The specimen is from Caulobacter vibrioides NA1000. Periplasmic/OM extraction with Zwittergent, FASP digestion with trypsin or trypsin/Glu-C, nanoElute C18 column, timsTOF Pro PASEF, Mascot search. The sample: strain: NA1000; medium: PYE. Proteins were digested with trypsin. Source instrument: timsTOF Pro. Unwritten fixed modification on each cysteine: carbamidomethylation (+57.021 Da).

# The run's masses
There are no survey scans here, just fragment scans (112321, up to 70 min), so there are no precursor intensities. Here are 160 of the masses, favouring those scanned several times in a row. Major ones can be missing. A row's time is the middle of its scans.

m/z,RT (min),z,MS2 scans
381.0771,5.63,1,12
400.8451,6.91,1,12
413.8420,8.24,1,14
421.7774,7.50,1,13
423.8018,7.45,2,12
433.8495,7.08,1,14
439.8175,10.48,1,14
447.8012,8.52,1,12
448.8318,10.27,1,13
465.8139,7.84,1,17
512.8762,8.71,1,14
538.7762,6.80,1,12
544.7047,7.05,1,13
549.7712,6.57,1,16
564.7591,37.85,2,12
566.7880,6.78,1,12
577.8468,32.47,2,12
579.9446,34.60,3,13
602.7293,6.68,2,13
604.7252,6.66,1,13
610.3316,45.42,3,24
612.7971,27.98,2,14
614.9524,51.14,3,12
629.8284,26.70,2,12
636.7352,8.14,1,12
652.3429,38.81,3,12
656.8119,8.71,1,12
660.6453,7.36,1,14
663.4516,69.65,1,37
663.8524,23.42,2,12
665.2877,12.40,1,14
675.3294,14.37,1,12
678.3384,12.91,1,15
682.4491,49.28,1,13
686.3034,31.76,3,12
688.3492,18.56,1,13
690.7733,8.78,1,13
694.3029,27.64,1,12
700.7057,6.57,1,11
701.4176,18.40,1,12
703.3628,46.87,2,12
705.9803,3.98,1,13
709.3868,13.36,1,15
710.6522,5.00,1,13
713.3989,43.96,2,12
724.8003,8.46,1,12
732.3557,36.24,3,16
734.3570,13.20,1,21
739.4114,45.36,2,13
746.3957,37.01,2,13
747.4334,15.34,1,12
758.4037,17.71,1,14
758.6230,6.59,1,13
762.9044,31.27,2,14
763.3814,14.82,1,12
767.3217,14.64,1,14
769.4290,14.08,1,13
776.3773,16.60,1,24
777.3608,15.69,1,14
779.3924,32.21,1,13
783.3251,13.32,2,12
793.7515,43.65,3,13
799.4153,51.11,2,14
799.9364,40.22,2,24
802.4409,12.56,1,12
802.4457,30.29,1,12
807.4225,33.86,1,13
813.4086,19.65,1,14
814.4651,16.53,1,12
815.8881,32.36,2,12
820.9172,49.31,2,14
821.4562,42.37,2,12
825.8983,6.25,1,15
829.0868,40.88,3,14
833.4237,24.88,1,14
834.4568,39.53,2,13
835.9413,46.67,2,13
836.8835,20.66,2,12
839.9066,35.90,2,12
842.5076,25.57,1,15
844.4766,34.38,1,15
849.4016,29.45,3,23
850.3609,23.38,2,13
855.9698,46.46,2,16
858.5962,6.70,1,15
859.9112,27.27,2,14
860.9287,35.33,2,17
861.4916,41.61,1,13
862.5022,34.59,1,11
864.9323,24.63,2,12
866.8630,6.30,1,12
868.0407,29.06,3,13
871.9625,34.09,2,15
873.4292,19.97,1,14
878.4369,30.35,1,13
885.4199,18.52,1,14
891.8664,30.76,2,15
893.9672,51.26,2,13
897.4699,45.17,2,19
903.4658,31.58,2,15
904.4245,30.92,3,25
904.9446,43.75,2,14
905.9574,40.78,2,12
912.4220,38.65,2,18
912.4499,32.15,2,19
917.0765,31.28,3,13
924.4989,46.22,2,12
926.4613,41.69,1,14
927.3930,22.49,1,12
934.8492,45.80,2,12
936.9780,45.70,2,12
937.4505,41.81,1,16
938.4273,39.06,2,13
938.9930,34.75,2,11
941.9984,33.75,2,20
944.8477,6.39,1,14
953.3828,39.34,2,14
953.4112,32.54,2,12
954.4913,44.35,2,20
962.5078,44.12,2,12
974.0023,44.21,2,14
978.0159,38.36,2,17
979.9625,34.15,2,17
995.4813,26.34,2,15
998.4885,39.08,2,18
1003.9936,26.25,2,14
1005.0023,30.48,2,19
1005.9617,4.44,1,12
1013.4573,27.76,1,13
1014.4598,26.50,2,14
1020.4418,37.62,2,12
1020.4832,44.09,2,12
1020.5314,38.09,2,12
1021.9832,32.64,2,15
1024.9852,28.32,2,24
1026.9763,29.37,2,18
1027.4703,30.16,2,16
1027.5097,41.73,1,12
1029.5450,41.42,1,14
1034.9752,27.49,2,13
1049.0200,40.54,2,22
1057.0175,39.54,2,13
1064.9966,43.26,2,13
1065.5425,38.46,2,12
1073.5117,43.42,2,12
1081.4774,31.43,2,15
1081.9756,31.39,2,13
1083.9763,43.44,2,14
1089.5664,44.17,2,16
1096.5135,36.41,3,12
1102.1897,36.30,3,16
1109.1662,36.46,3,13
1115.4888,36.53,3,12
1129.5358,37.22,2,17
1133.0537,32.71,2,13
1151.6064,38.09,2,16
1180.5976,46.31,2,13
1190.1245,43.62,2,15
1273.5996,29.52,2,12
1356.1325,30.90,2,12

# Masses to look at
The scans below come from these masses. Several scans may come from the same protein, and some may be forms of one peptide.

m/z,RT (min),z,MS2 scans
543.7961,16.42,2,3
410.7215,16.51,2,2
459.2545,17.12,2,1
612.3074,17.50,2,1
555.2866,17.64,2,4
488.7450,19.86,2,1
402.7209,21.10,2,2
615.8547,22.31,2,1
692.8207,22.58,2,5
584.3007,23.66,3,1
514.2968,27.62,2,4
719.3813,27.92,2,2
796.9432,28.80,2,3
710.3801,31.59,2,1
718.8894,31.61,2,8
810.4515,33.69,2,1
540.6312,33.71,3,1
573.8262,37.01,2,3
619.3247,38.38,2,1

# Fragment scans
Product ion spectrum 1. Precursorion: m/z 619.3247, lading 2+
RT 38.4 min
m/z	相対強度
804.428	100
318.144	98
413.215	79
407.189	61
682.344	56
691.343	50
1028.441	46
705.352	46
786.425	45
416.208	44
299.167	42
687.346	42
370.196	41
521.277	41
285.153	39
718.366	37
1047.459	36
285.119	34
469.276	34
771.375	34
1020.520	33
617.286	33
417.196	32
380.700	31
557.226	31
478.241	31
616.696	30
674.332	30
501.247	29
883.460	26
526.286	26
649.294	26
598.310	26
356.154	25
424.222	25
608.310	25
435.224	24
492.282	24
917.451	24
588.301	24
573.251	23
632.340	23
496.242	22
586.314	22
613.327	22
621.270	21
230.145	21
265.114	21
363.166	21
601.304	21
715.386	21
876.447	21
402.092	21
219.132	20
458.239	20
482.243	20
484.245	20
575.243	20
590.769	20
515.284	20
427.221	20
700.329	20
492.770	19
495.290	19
Match: ATYAINAVQSSL (highly likely)
Protein: TonB accessory protein exbB (exbB, A0A0H3CAE9)
Fragment annotation: y2 = 219.132; NAV internal = 285.153; AIN internal = 299.167; b3-H2O = 318.144; b4 = 407.189; NAVQ internal = 413.215; y4-H2O = 416.208; y4-NH3 = 417.196; y5-H2O = 515.284; y6-H2O = 586.314; b6-NH3 = 617.286; b7-H2O = 687.346; b7 = 705.352; y7 = 718.366; b8 = 804.428

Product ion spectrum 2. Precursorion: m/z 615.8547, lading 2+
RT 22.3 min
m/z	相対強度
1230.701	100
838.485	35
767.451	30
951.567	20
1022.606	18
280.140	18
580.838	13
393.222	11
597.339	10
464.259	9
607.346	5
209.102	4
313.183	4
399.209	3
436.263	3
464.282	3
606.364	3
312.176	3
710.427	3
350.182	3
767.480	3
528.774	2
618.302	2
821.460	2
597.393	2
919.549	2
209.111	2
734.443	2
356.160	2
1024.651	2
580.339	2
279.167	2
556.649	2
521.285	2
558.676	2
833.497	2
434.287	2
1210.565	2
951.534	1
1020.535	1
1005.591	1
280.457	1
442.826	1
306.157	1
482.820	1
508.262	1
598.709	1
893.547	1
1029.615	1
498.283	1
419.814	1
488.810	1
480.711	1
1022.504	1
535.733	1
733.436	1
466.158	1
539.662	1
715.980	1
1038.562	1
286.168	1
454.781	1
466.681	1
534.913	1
Match: AHALAGIVVSHR (almost certain)
Protein: 2-dehydro-3-deoxygluconokinase (CCNA_01110, A0A0H3C5K3)
Fragment annotation: b2 = 209.102; b3 = 280.140; y2 = 312.176; ALAG internal = 313.183; b4 = 393.222; y3 = 399.209; a5 = 436.263; b5 = 464.259; y4 = 498.283; b6 = 521.285; y11²⁺ = 580.339; y5 = 597.339; prec-NH3²⁺ = 607.346; y6 = 710.427; b8 = 733.436; y7 = 767.451; y8-NH3 = 821.460; y8 = 838.485; y9 = 951.567; y10-NH3 = 1005.591; y10 = 1022.606; prec = 1230.701

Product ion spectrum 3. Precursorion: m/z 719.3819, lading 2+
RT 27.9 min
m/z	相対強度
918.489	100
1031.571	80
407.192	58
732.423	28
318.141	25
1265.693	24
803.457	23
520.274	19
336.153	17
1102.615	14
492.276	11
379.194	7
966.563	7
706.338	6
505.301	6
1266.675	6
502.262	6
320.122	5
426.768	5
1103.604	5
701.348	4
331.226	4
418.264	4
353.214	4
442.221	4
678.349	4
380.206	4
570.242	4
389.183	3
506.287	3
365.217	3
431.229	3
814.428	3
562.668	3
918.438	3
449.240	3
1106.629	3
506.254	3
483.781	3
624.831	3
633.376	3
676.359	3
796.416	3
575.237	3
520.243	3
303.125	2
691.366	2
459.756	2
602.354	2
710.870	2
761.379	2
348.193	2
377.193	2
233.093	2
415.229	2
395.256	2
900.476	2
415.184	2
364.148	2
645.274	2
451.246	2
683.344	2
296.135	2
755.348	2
Match: ATYAIN(+0.98)AVQSSLAK (almost certain)
Protein: TonB accessory protein exbB (exbB, A0A0H3CAE9)
Fragment annotation: b3-H2O = 318.141; b3 = 336.153; YAI internal = 348.193; a4 = 379.194; b4-H2O = 389.183; b4 = 407.192; y4 = 418.264; TYAI internal = 449.240; y9²⁺ = 459.756; b5-H2O = 502.262; y5 = 505.301; b5 = 520.274; y12-NH3²⁺ = 624.831; a7 = 678.349; b7 = 706.338; prec-NH3²⁺ = 710.870; y7 = 732.423; y8 = 803.457; y9-H2O = 900.476; y9 = 918.489; y10 = 1031.571; y11 = 1102.615

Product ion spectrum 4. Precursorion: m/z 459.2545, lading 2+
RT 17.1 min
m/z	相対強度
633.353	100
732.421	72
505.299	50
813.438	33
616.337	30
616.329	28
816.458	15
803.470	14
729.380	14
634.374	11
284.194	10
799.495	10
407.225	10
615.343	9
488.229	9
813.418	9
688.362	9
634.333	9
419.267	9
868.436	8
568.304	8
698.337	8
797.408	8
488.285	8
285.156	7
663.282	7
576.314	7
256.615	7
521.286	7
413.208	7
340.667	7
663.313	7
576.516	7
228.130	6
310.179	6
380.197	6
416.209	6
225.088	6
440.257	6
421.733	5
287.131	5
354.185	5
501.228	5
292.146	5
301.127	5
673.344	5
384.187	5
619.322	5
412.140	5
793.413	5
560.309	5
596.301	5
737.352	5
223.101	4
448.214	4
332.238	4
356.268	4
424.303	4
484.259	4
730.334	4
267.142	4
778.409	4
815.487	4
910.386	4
Relative to scan 3, the neutral mass is about 520.25 Da lighter. Shared peaks include scan 3's y5, y7 and y8.
Match: NAVQSSLAK (almost certain)
Protein: TonB accessory protein exbB (exbB, A0A0H3CAE9)
Fragment annotation: b3-H2O = 267.142; b3 = 285.156; b4 = 413.208; y5 = 505.299; y6-H2O = 615.343; y6-NH3 = 616.329; y6 = 633.353; y7 = 732.421; y8 = 803.470

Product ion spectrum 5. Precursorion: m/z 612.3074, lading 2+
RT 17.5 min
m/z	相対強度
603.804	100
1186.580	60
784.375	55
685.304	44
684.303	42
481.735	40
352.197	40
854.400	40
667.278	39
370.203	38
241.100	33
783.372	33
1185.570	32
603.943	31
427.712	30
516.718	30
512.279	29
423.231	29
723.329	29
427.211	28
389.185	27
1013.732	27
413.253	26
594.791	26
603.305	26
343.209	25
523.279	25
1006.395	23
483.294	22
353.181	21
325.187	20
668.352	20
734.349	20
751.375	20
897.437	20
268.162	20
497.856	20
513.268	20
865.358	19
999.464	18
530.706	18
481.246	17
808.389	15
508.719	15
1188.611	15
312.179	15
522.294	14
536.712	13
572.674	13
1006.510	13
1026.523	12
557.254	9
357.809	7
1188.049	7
Match: QAGLAVAGEHRD (more likely than not)
Protein: TonB accessory protein exbB (exbB, A0A0H3CAE9), if the peptide is right
Fragment annotation: b4-H2O = 352.197; b4-NH3 = 353.181; b4 = 370.203; b5-H2O = 423.231; y3 = 427.211; y8²⁺ = 427.712; b6-H2O = 522.294; b6-NH3 = 523.279; prec-H2O²⁺ = 603.305; prec-NH3²⁺ = 603.804; y6-NH3 = 667.278; y6 = 684.303; y7 = 783.372; y8 = 854.400; y10-H2O = 1006.510

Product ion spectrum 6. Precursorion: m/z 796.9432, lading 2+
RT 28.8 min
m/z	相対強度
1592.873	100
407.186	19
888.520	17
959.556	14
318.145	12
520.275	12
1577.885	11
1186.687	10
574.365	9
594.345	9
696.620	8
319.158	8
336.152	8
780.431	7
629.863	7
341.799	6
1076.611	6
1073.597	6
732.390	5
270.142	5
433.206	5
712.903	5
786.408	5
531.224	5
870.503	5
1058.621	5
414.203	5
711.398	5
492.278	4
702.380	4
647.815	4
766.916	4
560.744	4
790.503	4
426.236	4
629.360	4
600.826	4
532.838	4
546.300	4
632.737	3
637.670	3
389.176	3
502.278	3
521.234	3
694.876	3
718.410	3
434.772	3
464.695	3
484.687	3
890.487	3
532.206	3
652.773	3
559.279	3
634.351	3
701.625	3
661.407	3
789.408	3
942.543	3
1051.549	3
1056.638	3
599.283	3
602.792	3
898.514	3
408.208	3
Against scan 1, the neutral mass is about 355.24 Da heavier. Shared peaks include scan 1's b4. Shifted by that mass: that scan's y2 to 574.365 (y5 here), y7 to 1073.597 (y10 here).
Match: ATYAINAVQSSLAKR (almost certain)
Protein: TonB accessory protein exbB (exbB, A0A0H3CAE9)
Fragment annotation: b3-H2O = 318.145; b3 = 336.152; b4-H2O = 389.176; b4 = 407.186; a5 = 492.278; b5 = 520.275; y5 = 574.365; y12²⁺ = 629.360; y6 = 661.407; y13-NH3²⁺ = 702.380; b8-H2O = 786.408; y8-H2O = 870.503; y8 = 888.520; y9-NH3 = 942.543; y9 = 959.556; y10 = 1073.597; y11 = 1186.687; prec = 1592.873

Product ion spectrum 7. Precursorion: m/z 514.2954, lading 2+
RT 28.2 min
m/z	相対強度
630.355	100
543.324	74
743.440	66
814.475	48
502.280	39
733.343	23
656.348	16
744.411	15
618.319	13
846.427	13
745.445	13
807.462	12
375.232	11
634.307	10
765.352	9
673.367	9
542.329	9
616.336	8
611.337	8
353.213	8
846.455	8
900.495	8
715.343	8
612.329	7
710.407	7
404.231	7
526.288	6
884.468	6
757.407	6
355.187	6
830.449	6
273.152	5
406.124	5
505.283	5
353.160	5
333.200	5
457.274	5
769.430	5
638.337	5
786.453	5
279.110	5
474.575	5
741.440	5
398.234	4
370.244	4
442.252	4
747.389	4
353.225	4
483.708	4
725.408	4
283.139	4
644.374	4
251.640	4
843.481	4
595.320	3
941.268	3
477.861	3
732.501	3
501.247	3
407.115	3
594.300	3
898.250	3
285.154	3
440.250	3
Match: GGVALSPASIR (almost certain)
Protein: Heat-inducible transcription repressor HrcA (hrcA, B8GXP3)
Fragment annotation: b4 = 285.154; a5 = 370.244; y3 = 375.232; b5 = 398.234; y9²⁺ = 457.274; prec-H2O²⁺ = 505.283; y5-NH3 = 526.288; y5 = 543.324; y6 = 630.355; y7 = 743.440; y8 = 814.475

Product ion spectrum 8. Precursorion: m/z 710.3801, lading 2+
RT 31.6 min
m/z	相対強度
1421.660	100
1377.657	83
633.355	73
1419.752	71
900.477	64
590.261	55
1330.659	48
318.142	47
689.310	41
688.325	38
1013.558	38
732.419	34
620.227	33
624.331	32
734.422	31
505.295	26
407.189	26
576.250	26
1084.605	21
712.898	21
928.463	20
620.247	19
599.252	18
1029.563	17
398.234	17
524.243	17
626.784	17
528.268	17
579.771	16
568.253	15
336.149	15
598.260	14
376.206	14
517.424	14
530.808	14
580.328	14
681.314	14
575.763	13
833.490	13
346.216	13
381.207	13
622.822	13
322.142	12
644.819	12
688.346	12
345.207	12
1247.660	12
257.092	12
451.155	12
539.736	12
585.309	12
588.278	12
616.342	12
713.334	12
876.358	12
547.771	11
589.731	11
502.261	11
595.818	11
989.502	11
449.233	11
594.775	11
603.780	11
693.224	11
Against scan 3, this peptide measures about 18.00 Da lighter. Shared peaks include that scan's b3, b4, y5 and y7. Moved by the same mass: that scan's b7 to 688.325, y9 to 900.477, y10 to 1013.558, y11 to 1084.605.
Match: ATYAIN(-17.03)AVQSSLAK (more likely than not)
Protein: TonB accessory protein exbB (exbB, A0A0H3CAE9), if the peptide is right
Fragment annotation: b3-H2O = 318.142; b3 = 336.149; b4 = 407.189; TYAI internal = 449.233; b5-H2O = 502.261; y5 = 505.295; y12²⁺ = 624.331; y6 = 633.355; b7 = 688.325; y7 = 732.419; y9 = 900.477; y10 = 1013.558; y11 = 1084.605; y12 = 1247.660

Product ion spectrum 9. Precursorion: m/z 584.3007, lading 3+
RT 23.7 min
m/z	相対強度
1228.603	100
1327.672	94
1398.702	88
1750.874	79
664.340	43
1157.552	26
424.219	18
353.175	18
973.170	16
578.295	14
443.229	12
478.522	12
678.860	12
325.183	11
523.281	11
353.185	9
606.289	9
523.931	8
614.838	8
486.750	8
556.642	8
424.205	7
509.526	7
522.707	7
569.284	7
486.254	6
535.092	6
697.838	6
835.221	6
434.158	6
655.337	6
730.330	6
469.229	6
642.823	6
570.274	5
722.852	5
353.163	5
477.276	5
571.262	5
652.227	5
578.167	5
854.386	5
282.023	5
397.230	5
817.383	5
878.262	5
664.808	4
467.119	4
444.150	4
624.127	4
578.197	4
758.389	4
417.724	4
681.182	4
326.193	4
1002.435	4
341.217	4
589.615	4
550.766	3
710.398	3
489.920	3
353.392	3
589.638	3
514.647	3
Match: (-17.03)-QAGLAVAGEHRDSTLSR (highly likely)
Protein: TonB accessory protein exbB (exbB, A0A0H3CAE9)
Fragment annotation: GLAV internal = 341.217; b4 = 353.185; y7²⁺ = 417.724; b5 = 424.219; y8²⁺ = 486.254; b6 = 523.281; y10-H2O²⁺ = 570.274; prec-H2O³⁺ = 578.295; y11-NH3²⁺ = 606.289; y12-H2O²⁺ = 655.337; y12²⁺ = 664.340; y10 = 1157.552; y11 = 1228.603; y12 = 1327.672; y13 = 1398.702; prec = 1750.874

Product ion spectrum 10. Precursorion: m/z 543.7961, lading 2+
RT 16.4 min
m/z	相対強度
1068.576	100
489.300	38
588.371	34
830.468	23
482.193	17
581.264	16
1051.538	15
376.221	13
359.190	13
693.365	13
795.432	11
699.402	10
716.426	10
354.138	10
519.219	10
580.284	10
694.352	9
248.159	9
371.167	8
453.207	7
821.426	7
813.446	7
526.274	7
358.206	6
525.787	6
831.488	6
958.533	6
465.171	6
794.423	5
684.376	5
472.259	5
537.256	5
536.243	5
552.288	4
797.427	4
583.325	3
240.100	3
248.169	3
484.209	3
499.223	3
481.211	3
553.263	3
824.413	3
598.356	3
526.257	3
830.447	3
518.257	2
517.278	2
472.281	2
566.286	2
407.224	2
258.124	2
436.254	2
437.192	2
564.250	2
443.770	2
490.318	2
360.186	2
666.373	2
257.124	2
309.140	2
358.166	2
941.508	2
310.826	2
Match: unidentified

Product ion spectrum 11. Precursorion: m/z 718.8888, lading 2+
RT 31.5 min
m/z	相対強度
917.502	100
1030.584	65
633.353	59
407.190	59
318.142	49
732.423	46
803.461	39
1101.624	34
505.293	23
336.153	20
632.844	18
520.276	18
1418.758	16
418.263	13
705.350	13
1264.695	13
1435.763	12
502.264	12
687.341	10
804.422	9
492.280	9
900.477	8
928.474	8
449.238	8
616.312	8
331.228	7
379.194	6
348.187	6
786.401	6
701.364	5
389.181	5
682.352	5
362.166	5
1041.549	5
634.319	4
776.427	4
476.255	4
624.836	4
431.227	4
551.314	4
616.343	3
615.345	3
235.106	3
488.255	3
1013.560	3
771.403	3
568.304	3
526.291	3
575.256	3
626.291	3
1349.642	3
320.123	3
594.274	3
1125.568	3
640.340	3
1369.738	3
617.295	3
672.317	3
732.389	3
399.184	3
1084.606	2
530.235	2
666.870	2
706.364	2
Against scan 3, this peptide measures about 0.99 Da lighter. Shared peaks include that scan's b3, b4, b5, y4, y5, y7 and y8. Shifted by that mass: scan 3's b7 to 705.350, y9 to 917.502, y10 to 1030.584, y11 to 1101.624.
Match: ATYAINAVQSSLAK (almost certain)
Protein: TonB accessory protein exbB (exbB, A0A0H3CAE9)
Fragment annotation: YA internal = 235.106; b3-H2O = 318.142; y3 = 331.228; b3 = 336.153; a4 = 379.194; b4-H2O = 389.181; b4 = 407.190; y4 = 418.263; TYAI internal = 449.238; a5 = 492.280; b5-H2O = 502.264; y5 = 505.293; b5 = 520.276; y11²⁺ = 551.314; y6-H2O = 615.345; b6-H2O = 616.312; b6-NH3 = 617.295; y12²⁺ = 632.844; y6 = 633.353; b6 = 634.319; b7-H2O = 687.341; b7 = 705.350; y7 = 732.423; a8 = 776.427; b8-H2O = 786.401; y8 = 803.461; b8 = 804.422; y9-NH3 = 900.477; y9 = 917.502; y10-NH3 = 1013.560; y10 = 1030.584; y11-NH3 = 1084.606; y11 = 1101.624; y12 = 1264.695

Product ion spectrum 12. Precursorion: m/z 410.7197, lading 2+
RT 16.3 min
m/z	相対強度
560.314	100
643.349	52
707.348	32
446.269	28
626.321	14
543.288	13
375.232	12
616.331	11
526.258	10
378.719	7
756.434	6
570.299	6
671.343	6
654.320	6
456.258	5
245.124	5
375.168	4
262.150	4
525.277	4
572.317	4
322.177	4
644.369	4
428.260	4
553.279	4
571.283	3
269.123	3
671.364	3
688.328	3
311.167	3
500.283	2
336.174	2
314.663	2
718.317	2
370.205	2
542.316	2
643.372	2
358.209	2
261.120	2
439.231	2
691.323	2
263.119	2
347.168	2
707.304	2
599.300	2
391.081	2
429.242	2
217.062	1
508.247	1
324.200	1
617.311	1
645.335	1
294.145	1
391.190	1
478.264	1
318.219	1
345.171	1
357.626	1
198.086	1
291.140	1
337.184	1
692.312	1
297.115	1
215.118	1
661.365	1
Match: LM(+15.99)NAISR (almost certain)
Protein: TonB accessory protein exbB (exbB, A0A0H3CAE9)
Fragment annotation: y2-NH3 = 245.124; y2 = 262.150; b3-CH4SO = 311.167; y6-H2O²⁺ = 345.171; a3 = 347.168; y3-NH3 = 358.209; b3 = 375.168; y3 = 375.232; prec-CH4SO²⁺ = 378.719; y4-H2O = 428.260; y4-NH3 = 429.242; y4 = 446.269; y5-NH3 = 543.288; y5 = 560.314; y6-CH4SO = 643.349; y6 = 707.348

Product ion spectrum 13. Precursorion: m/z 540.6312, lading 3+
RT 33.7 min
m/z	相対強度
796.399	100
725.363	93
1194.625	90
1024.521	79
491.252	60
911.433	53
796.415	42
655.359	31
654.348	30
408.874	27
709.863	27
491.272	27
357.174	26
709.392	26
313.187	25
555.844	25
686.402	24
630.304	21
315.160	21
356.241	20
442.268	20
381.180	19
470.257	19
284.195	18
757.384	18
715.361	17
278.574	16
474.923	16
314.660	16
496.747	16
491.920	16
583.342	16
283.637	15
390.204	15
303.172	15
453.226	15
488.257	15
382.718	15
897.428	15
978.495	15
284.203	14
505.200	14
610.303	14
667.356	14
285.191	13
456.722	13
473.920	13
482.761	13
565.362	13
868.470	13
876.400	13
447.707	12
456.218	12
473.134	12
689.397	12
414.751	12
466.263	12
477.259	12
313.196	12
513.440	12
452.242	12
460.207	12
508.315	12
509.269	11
Match: LAQLGLLDAPHTSAGR (almost certain)
Protein: Heat-inducible transcription repressor HrcA (hrcA, B8GXP3)
Fragment annotation: LGL internal = 284.195; a3 = 285.191; y3 = 303.172; b3 = 313.187; y6²⁺ = 314.660; y4 = 390.204; y9-NH3²⁺ = 447.707; y9²⁺ = 456.218; y9²⁺+i = 456.722; b5-NH3 = 466.263; y5 = 491.252; y6-H2O = 610.303; y13²⁺ = 654.348; y14-H2O²⁺ = 709.392; y14-NH3²⁺ = 709.863; y7 = 725.363; y8 = 796.399; y9 = 911.433; y10 = 1024.521; y12 = 1194.625

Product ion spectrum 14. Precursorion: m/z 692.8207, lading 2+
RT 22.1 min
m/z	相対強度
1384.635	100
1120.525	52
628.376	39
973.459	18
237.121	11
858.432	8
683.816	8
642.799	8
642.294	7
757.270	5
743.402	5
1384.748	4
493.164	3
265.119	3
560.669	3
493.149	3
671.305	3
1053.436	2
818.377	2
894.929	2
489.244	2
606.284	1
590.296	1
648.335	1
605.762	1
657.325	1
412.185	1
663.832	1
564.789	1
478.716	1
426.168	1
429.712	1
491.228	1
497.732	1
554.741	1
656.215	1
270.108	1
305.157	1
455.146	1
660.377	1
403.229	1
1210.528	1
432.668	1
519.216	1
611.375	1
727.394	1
Match: TYFDDDPKVER (almost certain)
Protein: Glutathionylspermidine synthase family (CCNA_02446, A0A0H3CAN6)
Fragment annotation: a2 = 237.121; b2 = 265.119; y3 = 403.229; b3 = 412.185; YFD internal = 426.168; y7²⁺ = 429.712; y8-NH3²⁺ = 478.716; b10²⁺ = 605.762; y5 = 628.376; y10²⁺ = 642.294; y10²⁺+i = 642.799; prec-H2O²⁺ = 683.816; y6 = 743.402; b6 = 757.270; y7 = 858.432; y8 = 973.459; y9 = 1120.525; b10 = 1210.528; prec = 1384.635

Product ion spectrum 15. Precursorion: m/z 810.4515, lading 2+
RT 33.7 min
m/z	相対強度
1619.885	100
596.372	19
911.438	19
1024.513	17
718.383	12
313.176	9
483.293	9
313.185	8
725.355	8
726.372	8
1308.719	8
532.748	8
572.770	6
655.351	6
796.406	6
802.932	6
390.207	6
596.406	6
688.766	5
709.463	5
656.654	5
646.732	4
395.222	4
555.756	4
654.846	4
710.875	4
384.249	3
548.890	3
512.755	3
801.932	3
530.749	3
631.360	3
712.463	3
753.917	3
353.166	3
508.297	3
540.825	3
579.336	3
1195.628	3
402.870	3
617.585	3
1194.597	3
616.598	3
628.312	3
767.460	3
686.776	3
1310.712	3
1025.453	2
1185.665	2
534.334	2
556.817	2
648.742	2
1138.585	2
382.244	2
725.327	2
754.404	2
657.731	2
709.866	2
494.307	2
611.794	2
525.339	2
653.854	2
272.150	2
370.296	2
Same neutral mass as scan 13, in a different charge state and at about the same time. Shared peaks include scan 13's b3, y4, y7, y8, y9 and y10.
Match: LAQLGLLDAPHTSAGR (highly likely)
Protein: Heat-inducible transcription repressor HrcA (hrcA, B8GXP3)
Fragment annotation: b3 = 313.185; y4 = 390.207; b5 = 483.293; y10²⁺ = 512.755; b11-NH3²⁺ = 556.817; b6-NH3 = 579.336; b6 = 596.372; y6 = 628.312; b7 = 709.463; y14-NH3²⁺ = 709.866; y14²⁺ = 718.383; y7 = 725.355; y15²⁺ = 753.917; y8 = 796.406; prec-NH3²⁺ = 801.932; y9 = 911.438; y10 = 1024.513; y12 = 1194.597; prec = 1619.885

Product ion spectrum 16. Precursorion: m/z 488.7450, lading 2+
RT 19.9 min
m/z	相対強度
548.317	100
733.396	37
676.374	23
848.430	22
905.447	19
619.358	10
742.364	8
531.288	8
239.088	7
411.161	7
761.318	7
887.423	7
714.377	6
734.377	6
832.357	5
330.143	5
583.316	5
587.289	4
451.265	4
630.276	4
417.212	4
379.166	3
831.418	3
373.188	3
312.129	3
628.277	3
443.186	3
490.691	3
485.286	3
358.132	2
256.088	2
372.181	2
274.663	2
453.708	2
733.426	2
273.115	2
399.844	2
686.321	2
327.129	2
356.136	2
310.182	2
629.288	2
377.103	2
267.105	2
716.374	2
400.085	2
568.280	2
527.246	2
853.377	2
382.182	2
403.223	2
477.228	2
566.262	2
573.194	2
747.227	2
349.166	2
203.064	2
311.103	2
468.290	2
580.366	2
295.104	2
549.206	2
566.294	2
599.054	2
Match: AGDGGAPLYR (almost certain)
Protein: 2-dehydro-3-deoxygluconokinase (CCNA_01110, A0A0H3C5K3)
Fragment annotation: y5²⁺ = 310.182; a5 = 330.143; b5 = 358.132; b6-H2O = 411.161; y3 = 451.265; y4-NH3 = 531.288; y4 = 548.317; y5 = 619.358; y6 = 676.374; y7-NH3 = 716.374; y7 = 733.396; y8 = 848.430; y9-H2O = 887.423; y9 = 905.447

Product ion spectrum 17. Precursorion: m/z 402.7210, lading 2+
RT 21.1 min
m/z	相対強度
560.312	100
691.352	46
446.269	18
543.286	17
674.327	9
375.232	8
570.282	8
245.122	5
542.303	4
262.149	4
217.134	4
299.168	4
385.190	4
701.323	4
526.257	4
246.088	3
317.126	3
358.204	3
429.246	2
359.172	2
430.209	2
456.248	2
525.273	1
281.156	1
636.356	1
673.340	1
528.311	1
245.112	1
Compared with scan 12, this peptide measures about 16.00 Da lighter. Recurring here: scan 12's y2, y3, y4 and y5. Moved by the same mass: that scan's b3 to 359.172, y6 to 691.352.
Match: LMNAISR (almost certain)
Protein: TonB accessory protein exbB (exbB, A0A0H3CAE9)
Fragment annotation: a2 = 217.134; y2-NH3 = 245.122; MN internal = 246.088; y2 = 262.149; NAI internal = 299.168; MNA internal = 317.126; y3-NH3 = 358.204; b3 = 359.172; y3 = 375.232; y4-NH3 = 429.246; b4 = 430.209; y4 = 446.269; y5-H2O = 542.303; y5 = 560.312; y6-H2O = 673.340; y6-NH3 = 674.327; y6 = 691.352

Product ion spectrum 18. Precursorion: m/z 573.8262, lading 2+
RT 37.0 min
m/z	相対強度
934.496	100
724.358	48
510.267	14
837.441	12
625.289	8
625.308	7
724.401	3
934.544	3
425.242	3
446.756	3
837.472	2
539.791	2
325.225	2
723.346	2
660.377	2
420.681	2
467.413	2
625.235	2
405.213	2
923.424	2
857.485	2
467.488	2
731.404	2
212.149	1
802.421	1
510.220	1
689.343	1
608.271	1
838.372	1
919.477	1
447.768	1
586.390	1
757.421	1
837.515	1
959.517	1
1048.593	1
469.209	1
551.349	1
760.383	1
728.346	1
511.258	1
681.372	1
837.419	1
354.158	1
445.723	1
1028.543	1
Match: VIPLVDYTAR (almost certain)
Protein: Heat-inducible transcription repressor HrcA (hrcA, B8GXP3)
Fragment annotation: y4 = 510.267; y5-NH3 = 608.271; y5 = 625.289; PLVDYT internal = 689.343; y6 = 724.358; y7 = 837.441; y8 = 934.496

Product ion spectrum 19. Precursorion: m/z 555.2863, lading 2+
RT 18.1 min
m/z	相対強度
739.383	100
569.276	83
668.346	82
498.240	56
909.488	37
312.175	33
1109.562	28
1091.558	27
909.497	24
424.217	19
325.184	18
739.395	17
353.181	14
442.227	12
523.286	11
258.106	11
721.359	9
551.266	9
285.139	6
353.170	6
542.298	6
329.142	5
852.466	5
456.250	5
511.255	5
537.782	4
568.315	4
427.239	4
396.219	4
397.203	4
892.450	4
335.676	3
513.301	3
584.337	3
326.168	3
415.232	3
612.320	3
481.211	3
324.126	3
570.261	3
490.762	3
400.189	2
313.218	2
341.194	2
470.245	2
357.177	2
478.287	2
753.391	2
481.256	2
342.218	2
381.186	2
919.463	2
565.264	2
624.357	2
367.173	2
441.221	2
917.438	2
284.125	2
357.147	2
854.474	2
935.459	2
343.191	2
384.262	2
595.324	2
Match: Q(+0.98)AGLAVAGEHR (almost certain)
Protein: TonB accessory protein exbB (exbB, A0A0H3CAE9)
Fragment annotation: b3 = 258.106; y5²⁺ = 285.139; y2 = 312.175; GEH internal = 324.126; y6-NH3²⁺ = 326.168; b4-H2O = 353.181; VAGE internal = 357.177; b5-H2O = 424.217; y3 = 441.221; b5 = 442.227; y4-NH3 = 481.211; y10²⁺ = 490.762; y4 = 498.240; b6-H2O = 523.286; y5-H2O = 551.266; y5 = 569.276; y6 = 668.346; y7 = 739.383; y8 = 852.466; y9-NH3 = 892.450; y9 = 909.488; b10-H2O = 917.438; b10 = 935.459; prec = 1109.562

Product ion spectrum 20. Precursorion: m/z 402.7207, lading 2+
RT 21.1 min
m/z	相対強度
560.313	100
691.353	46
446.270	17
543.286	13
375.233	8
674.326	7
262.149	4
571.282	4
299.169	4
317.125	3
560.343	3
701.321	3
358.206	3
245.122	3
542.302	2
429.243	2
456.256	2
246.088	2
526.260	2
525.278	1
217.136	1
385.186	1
Same precursor as scan 17 and at about the same time. Shared peaks include scan 17's y2, y3, y4, y5 and y6.
Match: LMNAISR (almost certain)
Protein: TonB accessory protein exbB (exbB, A0A0H3CAE9)
Fragment annotation: a2 = 217.136; y2-NH3 = 245.122; MN internal = 246.088; y2 = 262.149; NAI internal = 299.169; MNA internal = 317.125; y3-NH3 = 358.206; y3 = 375.233; y4-NH3 = 429.243; y4 = 446.270; b5-H2O = 525.278; y5-H2O = 542.302; y5 = 560.313; y6-NH3 = 674.326; y6 = 691.353

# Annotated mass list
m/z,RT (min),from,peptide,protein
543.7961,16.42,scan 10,not assigned,-
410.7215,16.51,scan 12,LM(+15.99)NAISR,exbB
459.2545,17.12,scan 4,NAVQSSLAK,exbB
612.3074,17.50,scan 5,QAGLAVAGEHRD (uncertain),"exbB, if the peptide is right"
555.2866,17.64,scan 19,Q(+0.98)AGLAVAGEHR,exbB
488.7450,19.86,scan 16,AGDGGAPLYR,2-dehydro-3-deoxygluconokinase (A0A0H3C5K3)
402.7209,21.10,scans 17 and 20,LMNAISR,exbB
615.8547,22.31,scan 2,AHALAGIVVSHR,2-dehydro-3-deoxygluconokinase (A0A0H3C5K3)
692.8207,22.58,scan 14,TYFDDDPKVER,Glutathionylspermidine synthase family (A0A0H3CAN6)
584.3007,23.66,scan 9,(-17.03)-QAGLAVAGEHRDSTLSR,exbB
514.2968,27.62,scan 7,GGVALSPASIR,hrcA
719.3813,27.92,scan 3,ATYAIN(+0.98)AVQSSLAK,exbB
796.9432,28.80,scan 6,ATYAINAVQSSLAKR,exbB
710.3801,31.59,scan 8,ATYAIN(-17.03)AVQSSLAK (uncertain),"exbB, if the peptide is right"
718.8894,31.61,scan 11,ATYAINAVQSSLAK,exbB
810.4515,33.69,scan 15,LAQLGLLDAPHTSAGR,hrcA
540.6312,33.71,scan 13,LAQLGLLDAPHTSAGR,hrcA
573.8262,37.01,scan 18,VIPLVDYTAR,hrcA
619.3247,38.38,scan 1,ATYAINAVQSSL,exbB

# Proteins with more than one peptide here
- Scans 1, 3, 4, 6, 9, 11, 12, 17, 19 and 20: 7 peptides of TonB accessory protein exbB (exbB, A0A0H3CAE9). These scans cover residues 168-199 and 290-296 of its 302 residues. Scans 5 and 8 may belong here too.
- Scans 2 and 16: 2 peptides of 2-dehydro-3-deoxygluconokinase (CCNA_01110, A0A0H3C5K3). These scans cover residues 18-27 and 283-294 of its 308 residues.
- Scans 7, 13, 15 and 18: 3 peptides of Heat-inducible transcription repressor HrcA (hrcA, B8GXP3). These scans cover residues 48-58, 64-79 and 341-350 of its 358 residues.